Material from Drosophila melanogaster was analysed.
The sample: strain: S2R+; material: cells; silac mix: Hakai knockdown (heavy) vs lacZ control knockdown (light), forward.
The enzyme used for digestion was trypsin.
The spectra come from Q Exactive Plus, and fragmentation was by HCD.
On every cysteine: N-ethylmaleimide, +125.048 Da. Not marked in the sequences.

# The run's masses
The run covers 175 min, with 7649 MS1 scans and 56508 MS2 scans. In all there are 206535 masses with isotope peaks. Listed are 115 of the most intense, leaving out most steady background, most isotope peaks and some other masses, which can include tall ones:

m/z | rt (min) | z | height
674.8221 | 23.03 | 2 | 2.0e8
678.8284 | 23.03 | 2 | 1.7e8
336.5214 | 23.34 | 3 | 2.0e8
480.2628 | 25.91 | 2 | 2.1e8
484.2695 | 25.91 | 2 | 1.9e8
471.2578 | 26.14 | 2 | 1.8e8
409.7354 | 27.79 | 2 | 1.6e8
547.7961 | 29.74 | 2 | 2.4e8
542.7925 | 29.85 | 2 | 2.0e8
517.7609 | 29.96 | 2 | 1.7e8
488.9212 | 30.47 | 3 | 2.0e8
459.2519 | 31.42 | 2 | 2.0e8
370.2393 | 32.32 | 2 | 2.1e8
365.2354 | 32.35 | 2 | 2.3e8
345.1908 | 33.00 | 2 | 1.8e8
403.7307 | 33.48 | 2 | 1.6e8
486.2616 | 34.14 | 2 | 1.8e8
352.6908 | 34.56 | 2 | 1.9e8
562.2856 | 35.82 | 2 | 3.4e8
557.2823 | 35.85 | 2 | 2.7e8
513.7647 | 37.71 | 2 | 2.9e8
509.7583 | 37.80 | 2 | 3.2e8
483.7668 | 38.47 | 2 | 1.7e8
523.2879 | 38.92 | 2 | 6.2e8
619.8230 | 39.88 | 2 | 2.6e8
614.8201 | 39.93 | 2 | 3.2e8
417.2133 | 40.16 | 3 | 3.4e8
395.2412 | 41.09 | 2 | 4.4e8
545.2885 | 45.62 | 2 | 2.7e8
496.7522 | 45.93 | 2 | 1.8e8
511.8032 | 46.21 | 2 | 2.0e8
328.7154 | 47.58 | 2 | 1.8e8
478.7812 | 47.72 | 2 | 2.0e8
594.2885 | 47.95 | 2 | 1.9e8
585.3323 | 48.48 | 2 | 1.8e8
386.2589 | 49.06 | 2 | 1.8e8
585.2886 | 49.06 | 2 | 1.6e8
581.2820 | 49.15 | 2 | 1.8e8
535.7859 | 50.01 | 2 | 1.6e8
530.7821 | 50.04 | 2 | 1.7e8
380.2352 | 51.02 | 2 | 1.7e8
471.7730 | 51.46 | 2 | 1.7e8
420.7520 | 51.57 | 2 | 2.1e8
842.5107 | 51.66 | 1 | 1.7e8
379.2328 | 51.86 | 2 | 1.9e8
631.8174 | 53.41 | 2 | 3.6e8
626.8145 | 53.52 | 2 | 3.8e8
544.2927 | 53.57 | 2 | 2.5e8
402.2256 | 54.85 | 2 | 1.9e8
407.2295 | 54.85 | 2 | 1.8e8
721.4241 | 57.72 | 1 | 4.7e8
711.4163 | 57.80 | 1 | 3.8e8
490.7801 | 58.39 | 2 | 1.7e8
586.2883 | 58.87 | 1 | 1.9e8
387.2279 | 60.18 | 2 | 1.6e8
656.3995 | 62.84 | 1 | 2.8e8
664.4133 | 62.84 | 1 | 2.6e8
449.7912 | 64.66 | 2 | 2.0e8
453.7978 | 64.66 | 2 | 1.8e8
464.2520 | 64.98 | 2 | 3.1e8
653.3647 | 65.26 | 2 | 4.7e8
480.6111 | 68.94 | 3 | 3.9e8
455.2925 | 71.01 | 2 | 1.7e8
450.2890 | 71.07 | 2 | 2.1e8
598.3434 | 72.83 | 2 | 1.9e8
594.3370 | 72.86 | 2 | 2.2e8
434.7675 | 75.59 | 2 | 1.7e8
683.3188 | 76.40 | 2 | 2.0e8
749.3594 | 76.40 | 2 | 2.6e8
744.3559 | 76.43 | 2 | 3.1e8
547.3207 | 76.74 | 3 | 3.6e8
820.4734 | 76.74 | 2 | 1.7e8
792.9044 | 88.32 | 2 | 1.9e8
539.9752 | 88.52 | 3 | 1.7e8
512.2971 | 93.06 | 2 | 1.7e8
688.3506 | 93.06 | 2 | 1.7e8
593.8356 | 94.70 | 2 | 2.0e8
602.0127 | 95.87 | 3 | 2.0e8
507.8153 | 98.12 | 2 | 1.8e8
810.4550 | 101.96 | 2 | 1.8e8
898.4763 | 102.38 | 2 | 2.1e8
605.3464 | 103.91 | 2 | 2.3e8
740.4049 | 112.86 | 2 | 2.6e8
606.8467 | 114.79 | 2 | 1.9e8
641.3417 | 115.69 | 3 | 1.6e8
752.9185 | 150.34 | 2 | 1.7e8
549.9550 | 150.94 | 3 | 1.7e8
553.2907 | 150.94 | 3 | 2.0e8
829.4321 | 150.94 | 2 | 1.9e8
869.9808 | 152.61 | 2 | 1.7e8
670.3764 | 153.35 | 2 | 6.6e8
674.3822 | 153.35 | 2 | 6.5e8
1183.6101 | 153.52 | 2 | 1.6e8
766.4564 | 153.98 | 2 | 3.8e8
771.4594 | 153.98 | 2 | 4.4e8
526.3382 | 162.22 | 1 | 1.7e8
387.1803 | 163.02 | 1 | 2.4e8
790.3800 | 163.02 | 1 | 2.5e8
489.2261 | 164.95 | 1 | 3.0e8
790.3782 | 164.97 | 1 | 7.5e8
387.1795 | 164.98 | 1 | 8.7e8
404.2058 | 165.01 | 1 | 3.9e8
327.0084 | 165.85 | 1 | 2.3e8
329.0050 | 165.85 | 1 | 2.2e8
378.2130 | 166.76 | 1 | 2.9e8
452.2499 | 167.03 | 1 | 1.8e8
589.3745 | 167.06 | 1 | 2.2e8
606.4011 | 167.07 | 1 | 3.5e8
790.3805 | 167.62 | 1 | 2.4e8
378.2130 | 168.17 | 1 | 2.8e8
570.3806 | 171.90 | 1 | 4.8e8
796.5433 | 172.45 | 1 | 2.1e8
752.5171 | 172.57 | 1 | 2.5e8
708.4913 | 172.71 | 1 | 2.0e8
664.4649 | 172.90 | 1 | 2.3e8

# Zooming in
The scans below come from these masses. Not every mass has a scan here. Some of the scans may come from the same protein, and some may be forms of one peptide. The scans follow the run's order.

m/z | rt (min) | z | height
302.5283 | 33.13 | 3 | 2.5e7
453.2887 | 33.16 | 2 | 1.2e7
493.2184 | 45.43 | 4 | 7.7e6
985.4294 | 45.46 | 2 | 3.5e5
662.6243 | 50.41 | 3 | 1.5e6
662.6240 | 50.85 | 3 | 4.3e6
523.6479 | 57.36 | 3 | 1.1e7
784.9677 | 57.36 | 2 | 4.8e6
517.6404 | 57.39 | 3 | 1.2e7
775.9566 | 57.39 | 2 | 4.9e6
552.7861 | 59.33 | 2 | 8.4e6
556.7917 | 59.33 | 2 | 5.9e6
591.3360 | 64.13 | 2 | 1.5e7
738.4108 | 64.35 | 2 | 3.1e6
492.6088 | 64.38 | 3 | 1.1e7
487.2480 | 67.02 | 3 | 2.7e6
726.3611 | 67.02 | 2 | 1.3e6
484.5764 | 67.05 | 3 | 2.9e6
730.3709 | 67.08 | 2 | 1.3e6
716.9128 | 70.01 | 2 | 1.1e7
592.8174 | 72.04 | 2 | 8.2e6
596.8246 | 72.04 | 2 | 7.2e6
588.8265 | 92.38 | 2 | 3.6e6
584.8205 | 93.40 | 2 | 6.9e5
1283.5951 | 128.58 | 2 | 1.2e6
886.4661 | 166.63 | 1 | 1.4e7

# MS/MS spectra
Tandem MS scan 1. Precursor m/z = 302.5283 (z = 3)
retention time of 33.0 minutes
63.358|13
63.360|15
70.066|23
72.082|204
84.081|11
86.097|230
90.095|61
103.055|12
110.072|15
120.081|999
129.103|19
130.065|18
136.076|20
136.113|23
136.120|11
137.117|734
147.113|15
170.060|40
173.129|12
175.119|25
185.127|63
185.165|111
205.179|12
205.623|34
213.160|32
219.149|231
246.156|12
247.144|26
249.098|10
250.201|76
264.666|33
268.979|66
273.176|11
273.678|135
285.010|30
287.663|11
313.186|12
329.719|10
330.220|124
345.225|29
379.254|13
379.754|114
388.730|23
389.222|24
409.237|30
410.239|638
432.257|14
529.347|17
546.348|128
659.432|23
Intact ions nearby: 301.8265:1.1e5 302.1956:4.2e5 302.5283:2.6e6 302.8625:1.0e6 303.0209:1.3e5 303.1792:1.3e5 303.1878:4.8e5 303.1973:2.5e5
Match: FVLK(+8.01)PQR(+10.01) (confidence 99%)
From: Glutathione synthetase (Gss2, Q86B44)
Assigned peaks:
185.127  y1
313.186  y2
410.239  y3
205.623  y3++
546.348  y4
273.678  y4++
659.432  y5
330.220  y5++
379.754  y6++
247.144  b2
219.149  a2
185.165  int VL-CO
213.160  int VL
250.201  int LK(+8.01)
70.066  imm. P
72.082  imm. V
86.097  imm. L/I
120.081  imm. F

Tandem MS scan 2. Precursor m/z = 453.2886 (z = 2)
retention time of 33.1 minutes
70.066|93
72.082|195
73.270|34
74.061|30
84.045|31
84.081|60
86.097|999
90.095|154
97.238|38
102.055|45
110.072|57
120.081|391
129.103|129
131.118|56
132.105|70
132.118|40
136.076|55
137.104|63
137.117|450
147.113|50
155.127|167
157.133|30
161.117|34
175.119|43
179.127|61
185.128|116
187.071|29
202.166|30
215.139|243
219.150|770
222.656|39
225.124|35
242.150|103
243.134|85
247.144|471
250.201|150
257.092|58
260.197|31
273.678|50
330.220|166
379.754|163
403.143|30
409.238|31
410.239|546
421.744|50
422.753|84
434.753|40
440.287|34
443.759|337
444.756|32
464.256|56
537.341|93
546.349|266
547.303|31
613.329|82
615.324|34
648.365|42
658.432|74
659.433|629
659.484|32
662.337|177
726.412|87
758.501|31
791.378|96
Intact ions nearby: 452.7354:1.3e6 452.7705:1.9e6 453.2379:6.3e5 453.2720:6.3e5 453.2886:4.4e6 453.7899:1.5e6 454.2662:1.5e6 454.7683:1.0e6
Same neutral mass as scan 1, in a different charge state and at about the same time. The peaks in common include scan 1's b2, y1, y3, y4, y4++, y5, y5++ and y6++.
Match: FVLK(+8.01)PQR(+10.01) (confidence 98%)
From: Glutathione synthetase (Gss2, Q86B44)
Assigned peaks:
185.128  y1
410.239  y3
546.349  y4
273.678  y4++
659.433  y5
330.220  y5++
758.501  y6
379.754  y6++
247.144  b2
219.150  a2
250.201  int LK(+8.01)
70.066  imm. P
72.082  imm. V
84.045  imm. Q-NH3
86.097  imm. L/I
120.081  imm. F

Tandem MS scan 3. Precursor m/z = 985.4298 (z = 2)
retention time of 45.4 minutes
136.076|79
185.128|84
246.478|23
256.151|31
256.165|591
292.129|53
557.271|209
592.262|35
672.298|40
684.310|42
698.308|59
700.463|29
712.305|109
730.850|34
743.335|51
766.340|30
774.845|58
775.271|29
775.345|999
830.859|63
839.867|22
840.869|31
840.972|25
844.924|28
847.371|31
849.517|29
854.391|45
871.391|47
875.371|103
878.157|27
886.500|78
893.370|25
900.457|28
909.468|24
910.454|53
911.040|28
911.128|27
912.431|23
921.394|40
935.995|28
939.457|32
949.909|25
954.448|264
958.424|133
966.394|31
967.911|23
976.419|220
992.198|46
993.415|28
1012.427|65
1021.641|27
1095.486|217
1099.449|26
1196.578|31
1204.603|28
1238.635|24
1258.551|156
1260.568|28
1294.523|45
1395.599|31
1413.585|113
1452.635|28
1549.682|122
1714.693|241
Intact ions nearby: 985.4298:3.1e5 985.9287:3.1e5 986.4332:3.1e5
Match: AGYEPGHYHSQADWDAR(+10.01) (confidence 99%)
From: Glutathione synthetase (Gss2, Q86B44)
Assigned peaks:
185.128  y1
256.165  y2
557.271  y4
672.298  y5
743.335  y6
871.391  y7
958.424  y8
1095.486  y9
1258.551  y10
1395.599  y11
698.308  y11++
1452.635  y12
1549.682  y13
775.345  y13++
839.867  y14++
921.394  y15++
949.909  y16++
292.129  b3
712.305  b7
875.371  b8
1012.427  b9
1413.585  b13
1714.693  b15
893.370  b16++
766.340  y13-H2O++
830.859  y14-H2O++
684.310  a7
847.371  a8
976.419  prec-H2O++
592.262  int PGHYH
136.076  imm. Y

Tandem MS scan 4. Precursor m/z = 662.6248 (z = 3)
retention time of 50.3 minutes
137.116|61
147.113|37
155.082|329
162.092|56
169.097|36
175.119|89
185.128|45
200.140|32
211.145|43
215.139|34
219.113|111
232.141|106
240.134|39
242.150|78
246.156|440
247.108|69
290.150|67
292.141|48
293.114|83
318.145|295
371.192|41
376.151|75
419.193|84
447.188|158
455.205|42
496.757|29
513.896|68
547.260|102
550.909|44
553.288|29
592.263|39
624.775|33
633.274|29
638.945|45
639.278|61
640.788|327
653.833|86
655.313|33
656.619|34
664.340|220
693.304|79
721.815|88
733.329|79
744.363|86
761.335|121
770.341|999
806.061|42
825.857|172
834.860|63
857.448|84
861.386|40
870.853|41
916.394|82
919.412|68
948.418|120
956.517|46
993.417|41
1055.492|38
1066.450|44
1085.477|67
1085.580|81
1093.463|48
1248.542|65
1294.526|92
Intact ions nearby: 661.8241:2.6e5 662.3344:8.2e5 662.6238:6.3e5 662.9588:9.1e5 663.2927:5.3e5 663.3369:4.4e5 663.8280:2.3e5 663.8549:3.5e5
Match: (+26.02)-AGYEPGHYHSQADWDAR (confidence 85%) or other (confidence 15%)
From: Glutathione synthetase (Gss2, Q86B44)
Assigned peaks:
175.119  y1
246.156  y2
547.260  y4
733.329  y6
861.386  y7
948.418  y8
1085.477  y9
1248.542  y10
624.775  y10++
693.304  y11++
721.815  y12++
770.341  y13++
834.860  y14++
916.394  y15++
155.082  b2
318.145  b3
447.188  b4
870.853  b15++
761.335  y13-H2O++
825.857  y14-H2O++
290.150  a3
419.193  a4
656.619  prec-H2O+++
292.141  int PGH
293.114  int YE
455.205  int PGHY
592.263  int PGHYH

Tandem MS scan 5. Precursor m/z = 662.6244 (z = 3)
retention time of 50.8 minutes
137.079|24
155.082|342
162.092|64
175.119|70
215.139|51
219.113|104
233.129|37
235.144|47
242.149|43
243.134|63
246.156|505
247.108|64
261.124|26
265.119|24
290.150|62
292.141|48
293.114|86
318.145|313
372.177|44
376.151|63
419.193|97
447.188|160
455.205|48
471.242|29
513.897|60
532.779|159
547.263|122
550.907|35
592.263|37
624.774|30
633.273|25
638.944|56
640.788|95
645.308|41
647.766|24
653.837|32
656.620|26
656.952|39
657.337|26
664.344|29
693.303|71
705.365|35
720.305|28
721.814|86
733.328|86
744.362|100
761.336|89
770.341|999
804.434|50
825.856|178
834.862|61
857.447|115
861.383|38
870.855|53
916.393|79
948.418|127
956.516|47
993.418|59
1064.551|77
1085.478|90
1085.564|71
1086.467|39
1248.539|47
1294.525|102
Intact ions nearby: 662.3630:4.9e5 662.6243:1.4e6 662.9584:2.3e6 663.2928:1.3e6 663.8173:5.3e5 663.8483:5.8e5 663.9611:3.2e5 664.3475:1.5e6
The same precursor as scan 4 and at about the same time. The peaks in common include that scan's y9, y10, y10++, y11++, y12++, y13++, y14++ and y15++.
Match: (+26.02)-AGYEPGHYHSQADWDAR (confidence 85%) or other (confidence 15%)
From: Glutathione synthetase (Gss2, Q86B44)
Assigned peaks:
175.119  y1
246.156  y2
547.263  y4
733.328  y6
861.383  y7
948.418  y8
1085.478  y9
1248.539  y10
624.774  y10++
693.303  y11++
721.814  y12++
770.341  y13++
834.862  y14++
916.393  y15++
155.082  b2
318.145  b3
447.188  b4
720.305  b13++
870.855  b15++
761.336  y13-H2O++
825.856  y14-H2O++
290.150  a3
419.193  a4
656.620  prec-H2O+++
656.952  prec-NH3+++
265.119  int YE-CO
292.141  int PGH
293.114  int YE
455.205  int PGHY
592.263  int PGHYH

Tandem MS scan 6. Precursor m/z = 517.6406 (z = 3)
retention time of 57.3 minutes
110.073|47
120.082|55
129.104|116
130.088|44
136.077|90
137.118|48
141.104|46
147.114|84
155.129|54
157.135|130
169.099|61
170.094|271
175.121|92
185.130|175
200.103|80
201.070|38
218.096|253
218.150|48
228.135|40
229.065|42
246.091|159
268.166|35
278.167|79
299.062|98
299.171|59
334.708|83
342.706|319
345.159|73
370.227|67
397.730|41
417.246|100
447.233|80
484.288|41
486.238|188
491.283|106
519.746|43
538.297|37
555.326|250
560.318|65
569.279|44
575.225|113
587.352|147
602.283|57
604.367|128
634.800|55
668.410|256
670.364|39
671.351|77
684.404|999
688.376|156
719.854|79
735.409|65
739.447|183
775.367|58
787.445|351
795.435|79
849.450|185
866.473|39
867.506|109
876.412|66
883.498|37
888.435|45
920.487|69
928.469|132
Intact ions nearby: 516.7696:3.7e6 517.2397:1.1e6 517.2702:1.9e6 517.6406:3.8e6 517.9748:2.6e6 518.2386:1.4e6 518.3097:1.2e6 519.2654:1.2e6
Match: KVQQALAQPAVLER (confidence 99%)
From: Glutathione synthetase (Gss2, Q86B44)
Assigned peaks:
175.121  y1
417.246  y3
587.352  y5
684.404  y6
342.706  y6++
883.498  y8
484.288  b4
555.326  b5
278.167  b5++
668.410  b6
334.708  b6++
739.447  b7
370.227  b7++
867.506  b8
795.435  y7-NH3
397.730  y7-H2O++
866.473  y8-NH3
538.297  b5-NH3
141.104  int PA-CO
157.135  int AL-CO
169.099  int PA
185.130  int AL
200.103  int QA
228.135  int VQ
268.166  int PAV

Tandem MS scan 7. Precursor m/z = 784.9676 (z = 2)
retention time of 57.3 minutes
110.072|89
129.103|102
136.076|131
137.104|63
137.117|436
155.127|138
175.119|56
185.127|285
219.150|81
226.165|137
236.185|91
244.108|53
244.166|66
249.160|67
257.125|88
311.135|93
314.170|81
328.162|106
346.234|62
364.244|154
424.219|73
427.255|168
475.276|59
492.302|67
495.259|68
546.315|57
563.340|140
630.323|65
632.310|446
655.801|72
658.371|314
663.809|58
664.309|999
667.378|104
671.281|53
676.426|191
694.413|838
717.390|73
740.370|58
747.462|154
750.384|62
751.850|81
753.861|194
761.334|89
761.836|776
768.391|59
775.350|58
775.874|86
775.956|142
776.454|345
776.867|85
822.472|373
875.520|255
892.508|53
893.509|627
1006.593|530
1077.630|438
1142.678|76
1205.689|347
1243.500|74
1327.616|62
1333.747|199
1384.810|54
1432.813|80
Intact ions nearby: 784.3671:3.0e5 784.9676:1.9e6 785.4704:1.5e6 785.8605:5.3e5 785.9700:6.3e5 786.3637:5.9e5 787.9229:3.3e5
Match: K(+8.01)VQQALAQPAVLER(+10.01) (confidence 99%)
From: Glutathione synthetase (Gss2, Q86B44)
Assigned peaks:
185.127  y1
314.170  y2
427.255  y3
694.413  y6
822.472  y7
893.509  y8
1006.593  y9
1077.630  y10
1205.689  y11
1333.747  y12
667.378  y12++
1432.813  y13
236.185  b2
364.244  b3
492.302  b4
563.340  b5
676.426  b6
747.462  b7
875.520  b8
1142.678  b11
1384.810  b13
658.371  y12-H2O++
346.234  b3-H2O
475.276  b4-NH3
546.315  b5-NH3
775.956  prec-H2O++
776.454  prec-NH3++
257.125  int QQ
328.162  int QQA

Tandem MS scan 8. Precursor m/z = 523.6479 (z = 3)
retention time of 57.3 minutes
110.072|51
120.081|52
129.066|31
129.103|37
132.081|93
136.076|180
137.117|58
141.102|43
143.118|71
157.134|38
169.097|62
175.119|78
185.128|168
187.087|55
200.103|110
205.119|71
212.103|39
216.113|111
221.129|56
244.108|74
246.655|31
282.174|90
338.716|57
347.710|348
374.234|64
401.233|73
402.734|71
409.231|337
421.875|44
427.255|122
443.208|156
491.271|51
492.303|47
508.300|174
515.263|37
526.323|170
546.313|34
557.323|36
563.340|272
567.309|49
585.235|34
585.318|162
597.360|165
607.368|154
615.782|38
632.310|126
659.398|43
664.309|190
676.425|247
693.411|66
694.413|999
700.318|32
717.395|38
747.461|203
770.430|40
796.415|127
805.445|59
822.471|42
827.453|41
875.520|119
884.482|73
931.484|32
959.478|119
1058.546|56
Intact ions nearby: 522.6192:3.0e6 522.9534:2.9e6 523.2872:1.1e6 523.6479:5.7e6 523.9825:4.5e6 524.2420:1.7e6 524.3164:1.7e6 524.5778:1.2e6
The same neutral mass as scan 7, at another charge and at about the same time. Recurring here: scan 7's b5, b6, b7, b8, y1, y3, y6 and y7.
Match: K(+8.01)VQQALAQPAVLER(+10.01) (confidence 99%)
From: Glutathione synthetase (Gss2, Q86B44)
Assigned peaks:
185.128  y1
427.255  y3
526.323  y4
597.360  y5
694.413  y6
347.710  y6++
822.471  y7
492.303  b4
246.655  b4++
563.340  b5
282.174  b5++
676.425  b6
338.716  b6++
747.461  b7
374.234  b7++
875.520  b8
805.445  y7-NH3
402.734  y7-H2O++
546.313  b5-NH3
659.398  b6-NH3
141.102  int PA-CO
169.097  int PA
200.103  int QA

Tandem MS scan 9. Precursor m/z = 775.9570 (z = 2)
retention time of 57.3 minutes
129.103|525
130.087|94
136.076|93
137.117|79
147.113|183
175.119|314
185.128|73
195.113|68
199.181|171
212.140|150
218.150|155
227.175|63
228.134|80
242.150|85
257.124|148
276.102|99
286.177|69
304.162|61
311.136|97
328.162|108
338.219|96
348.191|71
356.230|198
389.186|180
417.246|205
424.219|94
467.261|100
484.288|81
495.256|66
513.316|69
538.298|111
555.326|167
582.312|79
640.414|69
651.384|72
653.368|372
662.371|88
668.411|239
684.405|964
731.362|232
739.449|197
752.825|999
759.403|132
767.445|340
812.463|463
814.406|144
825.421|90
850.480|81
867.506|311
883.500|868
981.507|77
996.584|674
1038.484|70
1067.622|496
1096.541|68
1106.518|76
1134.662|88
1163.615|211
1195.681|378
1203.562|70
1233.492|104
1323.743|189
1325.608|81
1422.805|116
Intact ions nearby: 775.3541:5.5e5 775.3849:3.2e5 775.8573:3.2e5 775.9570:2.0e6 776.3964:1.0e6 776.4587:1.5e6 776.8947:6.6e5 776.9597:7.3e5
The same neutral mass as scan 6, in a different charge state and at about the same time. Recurring here: that scan's b5, b6, b7, b8, y1, y3, y6 and y8.
Match: KVQQALAQPAVLER (confidence 99%)
From: Glutathione synthetase (Gss2, Q86B44)
Assigned peaks:
175.119  y1
304.162  y2
417.246  y3
684.405  y6
812.463  y7
883.500  y8
996.584  y9
1067.622  y10
1195.681  y11
1323.743  y12
662.371  y12++
1422.805  y13
356.230  b3
484.288  b4
555.326  b5
668.411  b6
739.449  b7
867.506  b8
1134.662  b11
653.368  y12-H2O++
338.219  b3-H2O
467.261  b4-NH3
538.298  b5-NH3
651.384  b6-NH3
850.480  b8-NH3
640.414  a6
767.445  prec-NH3++
185.128  int AL
228.134  int VQ
257.124  int QQ
328.162  int QQA

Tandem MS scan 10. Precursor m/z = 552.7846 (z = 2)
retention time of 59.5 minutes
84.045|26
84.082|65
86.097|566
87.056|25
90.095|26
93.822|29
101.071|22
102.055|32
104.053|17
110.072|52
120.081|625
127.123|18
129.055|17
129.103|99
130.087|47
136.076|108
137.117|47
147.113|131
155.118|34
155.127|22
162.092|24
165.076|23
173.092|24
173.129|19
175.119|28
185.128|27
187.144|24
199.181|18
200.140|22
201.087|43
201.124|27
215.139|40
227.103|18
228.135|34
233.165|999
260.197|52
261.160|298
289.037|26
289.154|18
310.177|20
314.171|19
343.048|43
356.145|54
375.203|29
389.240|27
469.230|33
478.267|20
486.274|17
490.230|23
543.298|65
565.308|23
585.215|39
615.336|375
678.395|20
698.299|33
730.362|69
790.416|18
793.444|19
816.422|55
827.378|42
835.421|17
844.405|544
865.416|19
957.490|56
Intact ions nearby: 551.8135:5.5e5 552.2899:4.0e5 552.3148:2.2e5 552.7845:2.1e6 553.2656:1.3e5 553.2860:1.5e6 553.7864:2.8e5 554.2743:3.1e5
Match: FINDPEEIK (confidence 99%)
From: Glutathione synthetase (Gss2, Q86B44)
Assigned peaks:
147.113  y1
260.197  y2
389.240  y3
615.336  y5
730.362  y6
844.405  y7
957.490  y8
261.160  b2
375.203  b3
490.230  b4
129.103  y1-H2O
130.087  y1-NH3
827.378  y7-NH3
233.165  a2
200.140  int IN-CO
227.103  int PE
228.135  int IN
356.145  int PEE
469.230  int PEEI
84.045  imm. E-H2O
84.082  imm. K-NH3
86.097  imm. L/I
87.056  imm. N
102.055  imm. E
120.081  imm. F

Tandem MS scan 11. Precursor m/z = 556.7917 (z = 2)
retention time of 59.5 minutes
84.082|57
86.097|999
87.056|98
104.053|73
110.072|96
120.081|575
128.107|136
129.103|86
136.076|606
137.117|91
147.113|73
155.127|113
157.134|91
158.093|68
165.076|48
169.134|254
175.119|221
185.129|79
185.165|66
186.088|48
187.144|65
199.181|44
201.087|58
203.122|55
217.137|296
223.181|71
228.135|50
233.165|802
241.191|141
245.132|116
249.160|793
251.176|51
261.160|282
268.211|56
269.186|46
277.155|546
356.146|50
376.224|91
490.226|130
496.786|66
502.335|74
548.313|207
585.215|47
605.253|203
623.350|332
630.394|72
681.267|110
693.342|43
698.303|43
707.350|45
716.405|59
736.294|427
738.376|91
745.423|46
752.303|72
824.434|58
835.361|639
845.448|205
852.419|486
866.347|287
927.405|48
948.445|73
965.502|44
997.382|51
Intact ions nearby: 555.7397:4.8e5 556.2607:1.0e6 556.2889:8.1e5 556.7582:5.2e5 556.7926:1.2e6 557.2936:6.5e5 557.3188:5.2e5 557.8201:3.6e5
Against scan 10, the neutral mass is about 8.01 Da heavier. Recurring here: that scan's b2 and b4. Moved by the same mass: scan 10's y1 to 155.127, y2 to 268.211, y5 to 623.350, y6 to 738.376, y7 to 852.419.
Match: FINDPEEIK(+8.01) (confidence 99%)
From: Glutathione synthetase (Gss2, Q86B44)
Assigned peaks:
155.127  y1
268.211  y2
623.350  y5
738.376  y6
852.419  y7
965.502  y8
261.160  b2
490.226  b4
137.117  y1-H2O
233.165  a2
356.146  int PEE
86.097  imm. L/I
87.056  imm. N
120.081  imm. F

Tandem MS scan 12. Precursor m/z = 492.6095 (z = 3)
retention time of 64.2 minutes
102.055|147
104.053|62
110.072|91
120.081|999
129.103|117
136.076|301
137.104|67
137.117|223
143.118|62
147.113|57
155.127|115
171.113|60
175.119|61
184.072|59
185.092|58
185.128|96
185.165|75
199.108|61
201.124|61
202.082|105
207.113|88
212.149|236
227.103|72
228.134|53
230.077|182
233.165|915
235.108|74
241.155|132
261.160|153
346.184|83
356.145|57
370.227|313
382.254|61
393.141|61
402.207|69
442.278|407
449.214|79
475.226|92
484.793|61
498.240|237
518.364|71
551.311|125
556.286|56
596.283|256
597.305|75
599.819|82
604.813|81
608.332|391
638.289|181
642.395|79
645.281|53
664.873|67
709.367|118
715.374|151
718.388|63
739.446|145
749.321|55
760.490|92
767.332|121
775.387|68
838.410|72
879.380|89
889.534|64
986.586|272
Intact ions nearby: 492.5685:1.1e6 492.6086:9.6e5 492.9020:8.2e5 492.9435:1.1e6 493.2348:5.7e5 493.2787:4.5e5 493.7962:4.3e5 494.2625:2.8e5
Against scan 11, the neutral mass is about 363.24 Da heavier. Recurring here: that scan's b2 and y1. Moved by the same mass: that scan's y5 to 986.586 (y9 here).
Match: FINDPEEIK(+8.01)AVGK(+8.01) (confidence 99%)
From: Glutathione synthetase (Gss2, Q86B44)
Assigned peaks:
155.127  y1
212.149  y2
382.254  y4
518.364  y5
760.490  y7
889.534  y8
986.586  y9
551.311  y10++
608.332  y11++
664.873  y12++
261.160  b2
137.117  y1-H2O
484.793  y9-H2O++
599.819  y11-NH3++
233.165  a2
143.118  int AV-CO
171.113  int AV
199.108  int PE-CO
202.082  int ND-CO
227.103  int PE
228.134  int IN
230.077  int ND
356.145  int PEE
102.055  imm. E
120.081  imm. F

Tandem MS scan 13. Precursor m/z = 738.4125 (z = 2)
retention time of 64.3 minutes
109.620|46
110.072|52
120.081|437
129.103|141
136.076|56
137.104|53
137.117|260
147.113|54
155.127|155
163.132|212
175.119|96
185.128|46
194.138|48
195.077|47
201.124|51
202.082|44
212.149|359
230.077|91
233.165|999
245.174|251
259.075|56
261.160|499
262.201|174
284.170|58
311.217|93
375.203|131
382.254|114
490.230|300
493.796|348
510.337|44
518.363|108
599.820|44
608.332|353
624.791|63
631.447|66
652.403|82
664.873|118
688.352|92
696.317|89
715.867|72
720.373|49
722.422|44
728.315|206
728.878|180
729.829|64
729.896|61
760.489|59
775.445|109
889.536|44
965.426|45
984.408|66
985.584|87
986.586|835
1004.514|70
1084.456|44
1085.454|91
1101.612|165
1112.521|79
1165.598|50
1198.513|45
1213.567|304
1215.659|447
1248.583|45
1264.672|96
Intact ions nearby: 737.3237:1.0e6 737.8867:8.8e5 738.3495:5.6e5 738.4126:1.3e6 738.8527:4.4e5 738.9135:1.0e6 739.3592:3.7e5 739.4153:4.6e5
Same neutral mass as scan 12, at another charge and at about the same time. Shared peaks include that scan's y2, y4, y5, y7, y8, y9, y11++ and y12++.
Match: FINDPEEIK(+8.01)AVGK(+8.01) (confidence 99%)
From: Glutathione synthetase (Gss2, Q86B44)
Assigned peaks:
155.127  y1
212.149  y2
311.217  y3
382.254  y4
518.363  y5
631.447  y6
760.489  y7
889.536  y8
986.586  y9
493.796  y9++
1101.612  y10
1215.659  y11
608.332  y11++
664.873  y12++
261.160  b2
375.203  b3
490.230  b4
1165.598  b10
1264.672  b11
137.117  y1-H2O
194.138  y2-H2O
599.820  y11-NH3++
233.165  a2
729.896  prec-NH3++
202.082  int ND-CO
230.077  int ND
120.081  imm. F

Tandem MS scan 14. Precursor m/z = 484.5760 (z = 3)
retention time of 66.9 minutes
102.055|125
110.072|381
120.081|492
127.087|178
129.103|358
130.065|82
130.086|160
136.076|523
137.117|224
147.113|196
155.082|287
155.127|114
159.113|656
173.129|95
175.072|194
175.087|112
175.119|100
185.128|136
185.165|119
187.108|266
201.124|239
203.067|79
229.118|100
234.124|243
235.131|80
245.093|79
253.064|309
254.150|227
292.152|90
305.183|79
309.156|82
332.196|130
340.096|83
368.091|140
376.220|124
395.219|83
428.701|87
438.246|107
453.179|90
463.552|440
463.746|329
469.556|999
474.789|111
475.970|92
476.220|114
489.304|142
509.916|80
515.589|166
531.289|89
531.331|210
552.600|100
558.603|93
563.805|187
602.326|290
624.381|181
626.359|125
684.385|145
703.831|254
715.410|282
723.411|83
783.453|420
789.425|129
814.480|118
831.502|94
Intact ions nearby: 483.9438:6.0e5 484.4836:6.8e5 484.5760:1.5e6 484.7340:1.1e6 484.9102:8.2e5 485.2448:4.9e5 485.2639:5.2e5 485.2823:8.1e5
Match: CPSIHYHLAGTK (confidence 99%)
From: Glutathione synthetase (Gss2, Q86B44)
Assigned peaks:
147.113  y1
305.183  y3
376.220  y4
489.304  y5
626.359  y6
789.425  y7
395.219  y7++
463.746  y8++
563.805  y10++
129.103  y1-H2O
130.086  y1-NH3
110.072  imm. H
136.076  imm. Y

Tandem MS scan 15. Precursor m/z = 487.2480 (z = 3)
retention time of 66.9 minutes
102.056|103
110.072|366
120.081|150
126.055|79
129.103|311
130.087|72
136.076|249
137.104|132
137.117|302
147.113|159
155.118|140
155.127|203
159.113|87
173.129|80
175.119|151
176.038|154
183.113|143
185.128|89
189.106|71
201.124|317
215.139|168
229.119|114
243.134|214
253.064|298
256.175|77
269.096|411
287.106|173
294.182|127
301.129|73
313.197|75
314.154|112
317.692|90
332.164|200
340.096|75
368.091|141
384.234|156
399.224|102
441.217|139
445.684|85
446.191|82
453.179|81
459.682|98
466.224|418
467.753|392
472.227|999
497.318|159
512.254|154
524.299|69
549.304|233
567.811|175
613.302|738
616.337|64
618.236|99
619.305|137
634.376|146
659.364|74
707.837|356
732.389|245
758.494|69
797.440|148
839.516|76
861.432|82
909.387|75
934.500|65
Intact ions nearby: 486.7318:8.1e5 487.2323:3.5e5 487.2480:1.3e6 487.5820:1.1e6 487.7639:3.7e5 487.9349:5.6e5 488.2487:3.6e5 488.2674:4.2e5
Against scan 14, the neutral mass is about 8.02 Da heavier. Moved by the same mass: scan 14's y1 to 155.127, y3 to 313.197, y4 to 384.234, y5 to 497.318, y6 to 634.376.
Match: CPSIHYHLAGTK(+8.01) (confidence 99%)
From: Glutathione synthetase (Gss2, Q86B44)
Assigned peaks:
155.127  y1
256.175  y2
313.197  y3
384.234  y4
497.318  y5
634.376  y6
317.692  y6++
797.440  y7
399.224  y7++
934.500  y8
467.753  y8++
524.299  y9++
567.811  y10++
616.337  y11++
137.117  y1-H2O
110.072  imm. H
136.076  imm. Y

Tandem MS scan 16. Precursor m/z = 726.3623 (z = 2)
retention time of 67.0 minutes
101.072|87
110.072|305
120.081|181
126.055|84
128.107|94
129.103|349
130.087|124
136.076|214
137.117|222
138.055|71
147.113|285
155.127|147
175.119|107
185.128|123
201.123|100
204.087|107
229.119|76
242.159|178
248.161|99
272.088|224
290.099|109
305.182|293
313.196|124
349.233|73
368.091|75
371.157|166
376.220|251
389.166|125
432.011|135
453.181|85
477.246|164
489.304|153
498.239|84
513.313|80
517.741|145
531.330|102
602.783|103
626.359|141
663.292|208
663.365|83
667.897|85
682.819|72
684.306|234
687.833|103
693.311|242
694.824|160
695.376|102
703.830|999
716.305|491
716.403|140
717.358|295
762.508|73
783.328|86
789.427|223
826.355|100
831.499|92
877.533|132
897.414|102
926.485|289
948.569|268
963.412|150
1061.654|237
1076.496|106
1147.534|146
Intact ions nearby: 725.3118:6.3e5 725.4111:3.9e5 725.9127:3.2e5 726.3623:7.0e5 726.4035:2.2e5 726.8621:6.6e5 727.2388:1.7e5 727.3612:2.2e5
Same neutral mass as scan 14, at another charge and at about the same time. The peaks in common include that scan's y1, y3, y4, y5, y6 and y7.
Match: CPSIHYHLAGTK (confidence 99%)
From: Glutathione synthetase (Gss2, Q86B44)
Assigned peaks:
147.113  y1
248.161  y2
305.182  y3
376.220  y4
489.304  y5
626.359  y6
789.427  y7
926.485  y8
663.292  b5
826.355  b6
963.412  b7
1076.496  b8
1147.534  b9
602.783  b10++
129.103  y1-H2O
130.087  y1-NH3
717.358  prec-H2O++
110.072  imm. H
136.076  imm. Y

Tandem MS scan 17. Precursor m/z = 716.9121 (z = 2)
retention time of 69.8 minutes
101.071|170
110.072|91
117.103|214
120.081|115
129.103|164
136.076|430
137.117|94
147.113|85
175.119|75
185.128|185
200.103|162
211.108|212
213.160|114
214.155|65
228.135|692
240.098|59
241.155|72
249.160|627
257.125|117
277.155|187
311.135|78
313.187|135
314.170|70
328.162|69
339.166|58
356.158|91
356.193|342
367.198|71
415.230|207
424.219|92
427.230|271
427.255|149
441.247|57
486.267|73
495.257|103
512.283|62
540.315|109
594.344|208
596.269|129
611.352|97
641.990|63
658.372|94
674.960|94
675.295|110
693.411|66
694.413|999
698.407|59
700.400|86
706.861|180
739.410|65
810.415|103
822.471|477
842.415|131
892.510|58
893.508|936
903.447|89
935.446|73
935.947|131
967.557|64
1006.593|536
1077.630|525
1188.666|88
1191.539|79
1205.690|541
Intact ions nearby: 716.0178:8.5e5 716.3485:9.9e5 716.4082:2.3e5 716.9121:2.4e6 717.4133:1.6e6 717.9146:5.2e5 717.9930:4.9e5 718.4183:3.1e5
Against scan 7, this peptide measures about 136.11 Da lighter. Recurring here: scan 7's y2, y3, y6, y7, y8, y9, y10 and y11. Moved by the same mass: that scan's b3 to 228.135 (b2 here), b4 to 356.193 (b3 here), b5 to 427.230 (b4 here), b6 to 540.315 (b5 here), b7 to 611.352 (b6 here).
Match: VQQALAQPAVLER(+10.01) (confidence 99%)
From: Glutathione synthetase (Gss2, Q86B44)
Assigned peaks:
185.128  y1
314.170  y2
427.255  y3
694.413  y6
822.471  y7
893.508  y8
1006.593  y9
1077.630  y10
1205.690  y11
228.135  b2
356.193  b3
427.230  b4
540.315  b5
611.352  b6
739.410  b7
1188.666  y11-NH3
594.344  y11-H2O++
658.372  y12-H2O++
211.108  b2-NH3
339.166  b3-NH3
200.103  int QA
213.160  int VL
257.125  int QQ
313.187  int QAL
328.162  int QQA
441.247  int QQAL
101.071  imm. Q

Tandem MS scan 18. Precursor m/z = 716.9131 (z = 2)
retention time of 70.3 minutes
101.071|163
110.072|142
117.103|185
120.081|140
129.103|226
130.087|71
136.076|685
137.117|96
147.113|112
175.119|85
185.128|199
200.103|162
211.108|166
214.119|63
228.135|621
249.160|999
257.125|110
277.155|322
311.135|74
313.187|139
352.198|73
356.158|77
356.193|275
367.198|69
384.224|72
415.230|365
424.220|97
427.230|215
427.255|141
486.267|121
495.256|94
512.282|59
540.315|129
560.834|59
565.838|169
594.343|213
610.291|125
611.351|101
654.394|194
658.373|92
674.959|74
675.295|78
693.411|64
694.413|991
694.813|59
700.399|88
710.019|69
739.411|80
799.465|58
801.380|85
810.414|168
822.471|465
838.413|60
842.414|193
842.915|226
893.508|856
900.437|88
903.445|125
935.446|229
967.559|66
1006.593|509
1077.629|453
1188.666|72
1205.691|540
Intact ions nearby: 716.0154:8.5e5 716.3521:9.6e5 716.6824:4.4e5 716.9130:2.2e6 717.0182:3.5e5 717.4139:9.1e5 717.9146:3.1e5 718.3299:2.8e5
The same precursor as scan 17 and at about the same time. Shared peaks include that scan's y1, y3, y6, y7, y8, y9, y10 and y11.
Match: VQQALAQPAVLER(+10.01) (confidence 99%)
From: Glutathione synthetase (Gss2, Q86B44)
Assigned peaks:
185.128  y1
427.255  y3
694.413  y6
822.471  y7
893.508  y8
1006.593  y9
1077.629  y10
1205.691  y11
228.135  b2
356.193  b3
427.230  b4
540.315  b5
611.351  b6
739.411  b7
1188.666  y11-NH3
594.343  y11-H2O++
658.373  y12-H2O++
211.108  b2-NH3
200.103  int QA
257.125  int QQ
313.187  int QAL
384.224  int QALA
101.071  imm. Q

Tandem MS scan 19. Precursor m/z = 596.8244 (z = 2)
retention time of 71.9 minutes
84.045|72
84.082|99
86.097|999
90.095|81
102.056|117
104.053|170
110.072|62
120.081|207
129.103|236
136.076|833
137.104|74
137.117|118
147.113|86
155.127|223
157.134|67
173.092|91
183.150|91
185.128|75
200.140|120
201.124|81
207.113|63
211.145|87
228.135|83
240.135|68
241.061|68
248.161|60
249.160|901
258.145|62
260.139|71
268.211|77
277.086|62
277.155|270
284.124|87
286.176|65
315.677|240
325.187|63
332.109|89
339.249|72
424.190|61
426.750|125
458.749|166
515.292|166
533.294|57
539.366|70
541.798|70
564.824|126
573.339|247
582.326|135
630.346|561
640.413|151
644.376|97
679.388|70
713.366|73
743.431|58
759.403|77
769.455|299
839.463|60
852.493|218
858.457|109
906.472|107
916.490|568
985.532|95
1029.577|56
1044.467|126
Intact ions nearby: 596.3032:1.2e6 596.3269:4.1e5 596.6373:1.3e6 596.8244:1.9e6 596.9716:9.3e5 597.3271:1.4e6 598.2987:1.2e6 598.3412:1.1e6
Match: YLM(+15.99)ETSLAIK(+8.01) (confidence 99%)
From: Glutathione synthetase (Gss2, Q86B44)
Assigned peaks:
155.127  y1
268.211  y2
339.249  y3
539.366  y5
640.413  y6
769.455  y7
916.490  y8
458.749  y8++
1029.577  y9
515.292  y9++
277.155  b2
424.190  b3
137.117  y1-H2O
852.493  y8-CH4SO
426.750  y8-CH4SO++
249.160  a2
564.824  prec-CH4SO++
157.134  int LA-CO
185.128  int LA
201.124  int SL
277.086  int M(+15.99)E
84.045  imm. E-H2O
86.097  imm. L/I
102.056  imm. E
104.053  imm. M
136.076  imm. Y

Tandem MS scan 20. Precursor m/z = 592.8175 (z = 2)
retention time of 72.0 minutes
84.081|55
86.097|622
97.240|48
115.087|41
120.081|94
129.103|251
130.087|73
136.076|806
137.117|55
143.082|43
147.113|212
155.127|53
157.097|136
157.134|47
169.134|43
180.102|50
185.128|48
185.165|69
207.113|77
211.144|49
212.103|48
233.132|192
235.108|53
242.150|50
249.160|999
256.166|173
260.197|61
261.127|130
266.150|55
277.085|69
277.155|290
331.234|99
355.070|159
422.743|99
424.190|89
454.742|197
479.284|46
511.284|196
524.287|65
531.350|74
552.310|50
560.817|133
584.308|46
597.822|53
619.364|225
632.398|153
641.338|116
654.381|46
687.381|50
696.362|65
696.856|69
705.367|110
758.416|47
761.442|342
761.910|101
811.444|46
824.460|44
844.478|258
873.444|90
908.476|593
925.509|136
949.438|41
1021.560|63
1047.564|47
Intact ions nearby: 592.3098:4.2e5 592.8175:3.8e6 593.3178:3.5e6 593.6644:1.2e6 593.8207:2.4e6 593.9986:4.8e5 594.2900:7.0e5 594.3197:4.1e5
Against scan 19, this peptide measures about 8.01 Da lighter. Shared peaks include that scan's b2 and b3. Shifted by that mass: that scan's y1 to 147.113, y2 to 260.197, y3 to 331.234, y5 to 531.350, y6 to 632.398.
Match: YLM(+15.99)ETSLAIK (confidence 99%)
From: Glutathione synthetase (Gss2, Q86B44)
Assigned peaks:
147.113  y1
260.197  y2
331.234  y3
531.350  y5
632.398  y6
761.442  y7
908.476  y8
454.742  y8++
1021.560  y9
511.284  y9++
277.155  b2
424.190  b3
129.103  y1-H2O
130.087  y1-NH3
844.478  y8-CH4SO
422.743  y8-CH4SO++
479.284  y9-CH4SO++
249.160  a2
560.817  prec-CH4SO++
584.308  prec-NH3++
157.134  int LA-CO
185.128  int LA
233.132  int LM(+15.99)-CO
261.127  int LM(+15.99)
277.085  int M(+15.99)E
84.081  imm. K-NH3
86.097  imm. L/I
136.076  imm. Y

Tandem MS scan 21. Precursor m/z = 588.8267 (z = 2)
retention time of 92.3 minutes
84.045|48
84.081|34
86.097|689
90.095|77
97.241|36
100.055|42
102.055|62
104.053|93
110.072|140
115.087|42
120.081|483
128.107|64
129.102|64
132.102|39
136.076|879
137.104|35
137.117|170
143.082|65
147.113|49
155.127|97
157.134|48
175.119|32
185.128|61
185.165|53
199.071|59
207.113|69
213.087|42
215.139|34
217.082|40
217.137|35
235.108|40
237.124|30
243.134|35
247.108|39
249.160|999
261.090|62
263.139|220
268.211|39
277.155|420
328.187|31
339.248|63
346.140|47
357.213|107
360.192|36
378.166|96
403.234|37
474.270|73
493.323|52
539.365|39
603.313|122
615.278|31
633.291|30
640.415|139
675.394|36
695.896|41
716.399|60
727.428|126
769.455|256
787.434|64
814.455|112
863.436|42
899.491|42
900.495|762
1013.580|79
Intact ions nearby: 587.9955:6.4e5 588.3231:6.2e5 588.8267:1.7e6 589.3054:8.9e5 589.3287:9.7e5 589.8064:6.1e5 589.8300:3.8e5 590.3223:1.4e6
Relative to scan 19, the neutral mass is about 16.00 Da lighter. Shared peaks include that scan's b2, y1, y2, y3, y5, y6 and y7. Moved by the same mass: that scan's y8 to 900.495, y9 to 1013.580.
Match: YLMETSLAIK(+8.01) (confidence 99%)
From: Glutathione synthetase (Gss2, Q86B44)
Assigned peaks:
155.127  y1
268.211  y2
339.248  y3
539.365  y5
640.415  y6
769.455  y7
900.495  y8
1013.580  y9
277.155  b2
137.117  y1-H2O
249.160  a2
157.134  int LA-CO
185.128  int LA
261.090  int ME
84.045  imm. E-H2O
86.097  imm. L/I
102.055  imm. E
104.053  imm. M
136.076  imm. Y

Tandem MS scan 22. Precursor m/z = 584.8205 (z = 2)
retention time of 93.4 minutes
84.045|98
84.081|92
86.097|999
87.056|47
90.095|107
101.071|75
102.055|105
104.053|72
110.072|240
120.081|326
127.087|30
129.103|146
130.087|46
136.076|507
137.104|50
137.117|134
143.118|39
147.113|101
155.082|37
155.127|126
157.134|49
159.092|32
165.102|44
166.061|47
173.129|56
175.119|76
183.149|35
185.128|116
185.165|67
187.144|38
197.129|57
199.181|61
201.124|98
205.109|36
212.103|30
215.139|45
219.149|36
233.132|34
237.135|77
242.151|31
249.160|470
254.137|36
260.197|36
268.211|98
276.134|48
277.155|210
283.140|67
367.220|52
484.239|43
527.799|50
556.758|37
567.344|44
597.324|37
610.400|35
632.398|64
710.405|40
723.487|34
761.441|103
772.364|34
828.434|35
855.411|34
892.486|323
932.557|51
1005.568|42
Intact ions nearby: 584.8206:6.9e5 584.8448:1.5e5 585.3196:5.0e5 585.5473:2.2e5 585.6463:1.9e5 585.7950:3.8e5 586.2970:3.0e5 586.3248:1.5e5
Against scan 21, the neutral mass is about 8.01 Da lighter. The peaks in common include scan 21's b2. Shifted by that mass: that scan's y1 to 147.113, y2 to 260.197, y6 to 632.398, y7 to 761.441, y8 to 892.486.
Match: YLMETSLAIK (confidence 99%)
From: Glutathione synthetase (Gss2, Q86B44)
Assigned peaks:
147.113  y1
260.197  y2
632.398  y6
761.441  y7
892.486  y8
1005.568  y9
277.155  b2
129.103  y1-H2O
130.087  y1-NH3
249.160  a2
157.134  int LA-CO
173.129  int SL-CO
185.128  int LA
201.124  int SL
84.045  imm. E-H2O
84.081  imm. K-NH3
86.097  imm. L/I
102.055  imm. E
104.053  imm. M
136.076  imm. Y

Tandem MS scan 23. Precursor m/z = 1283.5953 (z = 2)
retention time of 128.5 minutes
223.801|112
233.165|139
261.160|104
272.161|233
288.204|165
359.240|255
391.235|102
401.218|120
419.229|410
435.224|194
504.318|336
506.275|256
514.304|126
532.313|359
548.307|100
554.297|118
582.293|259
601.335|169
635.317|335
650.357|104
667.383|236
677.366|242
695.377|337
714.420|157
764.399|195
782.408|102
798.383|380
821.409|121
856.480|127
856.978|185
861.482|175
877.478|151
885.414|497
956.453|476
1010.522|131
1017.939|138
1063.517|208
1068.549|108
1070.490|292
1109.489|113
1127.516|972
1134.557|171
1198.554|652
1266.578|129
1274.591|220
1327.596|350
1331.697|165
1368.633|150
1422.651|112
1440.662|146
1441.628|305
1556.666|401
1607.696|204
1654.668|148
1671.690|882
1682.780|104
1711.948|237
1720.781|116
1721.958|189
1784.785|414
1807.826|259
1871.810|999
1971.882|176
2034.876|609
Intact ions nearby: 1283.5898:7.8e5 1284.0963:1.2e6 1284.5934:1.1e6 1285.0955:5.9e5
Match: IFTGLYSLDDNEAGNASYEM(+15.99)ALR (confidence 99%)
From: Glutathione synthetase (Gss2, Q86B44)
Assigned peaks:
288.204  y2
359.240  y3
506.275  y4
635.317  y5
798.383  y6
885.414  y7
956.453  y8
1070.490  y9
1127.516  y10
1198.554  y11
1327.596  y12
1441.628  y13
1556.666  y14
1671.690  y15
1784.785  y16
1871.810  y17
2034.876  y18
1017.939  y18++
261.160  b2
419.229  b4
532.313  b5
695.377  b6
782.408  b7
1010.522  b9
1368.633  b12
1063.517  y10-CH4SO
1134.557  y11-CH4SO
1607.696  y15-CH4SO
1654.668  y15-NH3
1720.781  y16-CH4SO
401.218  b4-H2O
514.304  b5-H2O
677.366  b6-H2O
764.399  b7-H2O
877.478  b8-H2O
1422.651  b13-NH3
233.165  a2
391.235  a4
504.318  a5
667.383  a6
1274.591  prec-H2O++
272.161  int TGL
435.224  int TGLY

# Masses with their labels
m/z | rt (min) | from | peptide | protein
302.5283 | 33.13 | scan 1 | FVLK(+8.01)PQR(+10.01) | Gss2
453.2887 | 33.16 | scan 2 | FVLK(+8.01)PQR(+10.01) | Gss2
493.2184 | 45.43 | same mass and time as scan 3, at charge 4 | AGYEPGHYHSQADWDAR(+10.01) | Gss2
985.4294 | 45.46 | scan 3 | AGYEPGHYHSQADWDAR(+10.01) | Gss2
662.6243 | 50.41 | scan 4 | (+26.02)-AGYEPGHYHSQADWDAR | Gss2
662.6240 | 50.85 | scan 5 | (+26.02)-AGYEPGHYHSQADWDAR | Gss2
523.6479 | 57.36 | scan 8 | K(+8.01)VQQALAQPAVLER(+10.01) | Gss2
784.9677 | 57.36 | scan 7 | K(+8.01)VQQALAQPAVLER(+10.01) | Gss2
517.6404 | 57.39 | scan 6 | KVQQALAQPAVLER | Gss2
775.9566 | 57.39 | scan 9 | KVQQALAQPAVLER | Gss2
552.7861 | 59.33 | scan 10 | FINDPEEIK | Gss2
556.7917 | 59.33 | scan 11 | FINDPEEIK(+8.01) | Gss2
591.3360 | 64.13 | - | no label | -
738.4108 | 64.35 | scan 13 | FINDPEEIK(+8.01)AVGK(+8.01) | Gss2
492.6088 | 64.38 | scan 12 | FINDPEEIK(+8.01)AVGK(+8.01) | Gss2
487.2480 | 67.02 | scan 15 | CPSIHYHLAGTK(+8.01) | Gss2
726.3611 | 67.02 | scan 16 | CPSIHYHLAGTK | Gss2
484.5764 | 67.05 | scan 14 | CPSIHYHLAGTK | Gss2
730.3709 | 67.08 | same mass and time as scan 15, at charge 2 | CPSIHYHLAGTK(+8.01) | Gss2
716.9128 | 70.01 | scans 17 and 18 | VQQALAQPAVLER(+10.01) | Gss2
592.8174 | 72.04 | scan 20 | YLM(+15.99)ETSLAIK | Gss2
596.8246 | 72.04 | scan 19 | YLM(+15.99)ETSLAIK(+8.01) | Gss2
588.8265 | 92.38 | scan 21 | YLMETSLAIK(+8.01) | Gss2
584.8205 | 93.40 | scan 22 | YLMETSLAIK | Gss2
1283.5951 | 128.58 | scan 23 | IFTGLYSLDDNEAGNASYEM(+15.99)ALR | Gss2
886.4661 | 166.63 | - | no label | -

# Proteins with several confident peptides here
- Scans 1, 2, 3, 4, 5, 6, 7, 8, 9, 10, 11, 12, 13, 14, 15, 16, 17, 18, 19, 20, 21, 22 and 23: 9 peptides of Glutathione synthetase (Gss2, Q86B44). These scans cover residues 346-434 and 439-445 of its 562 residues.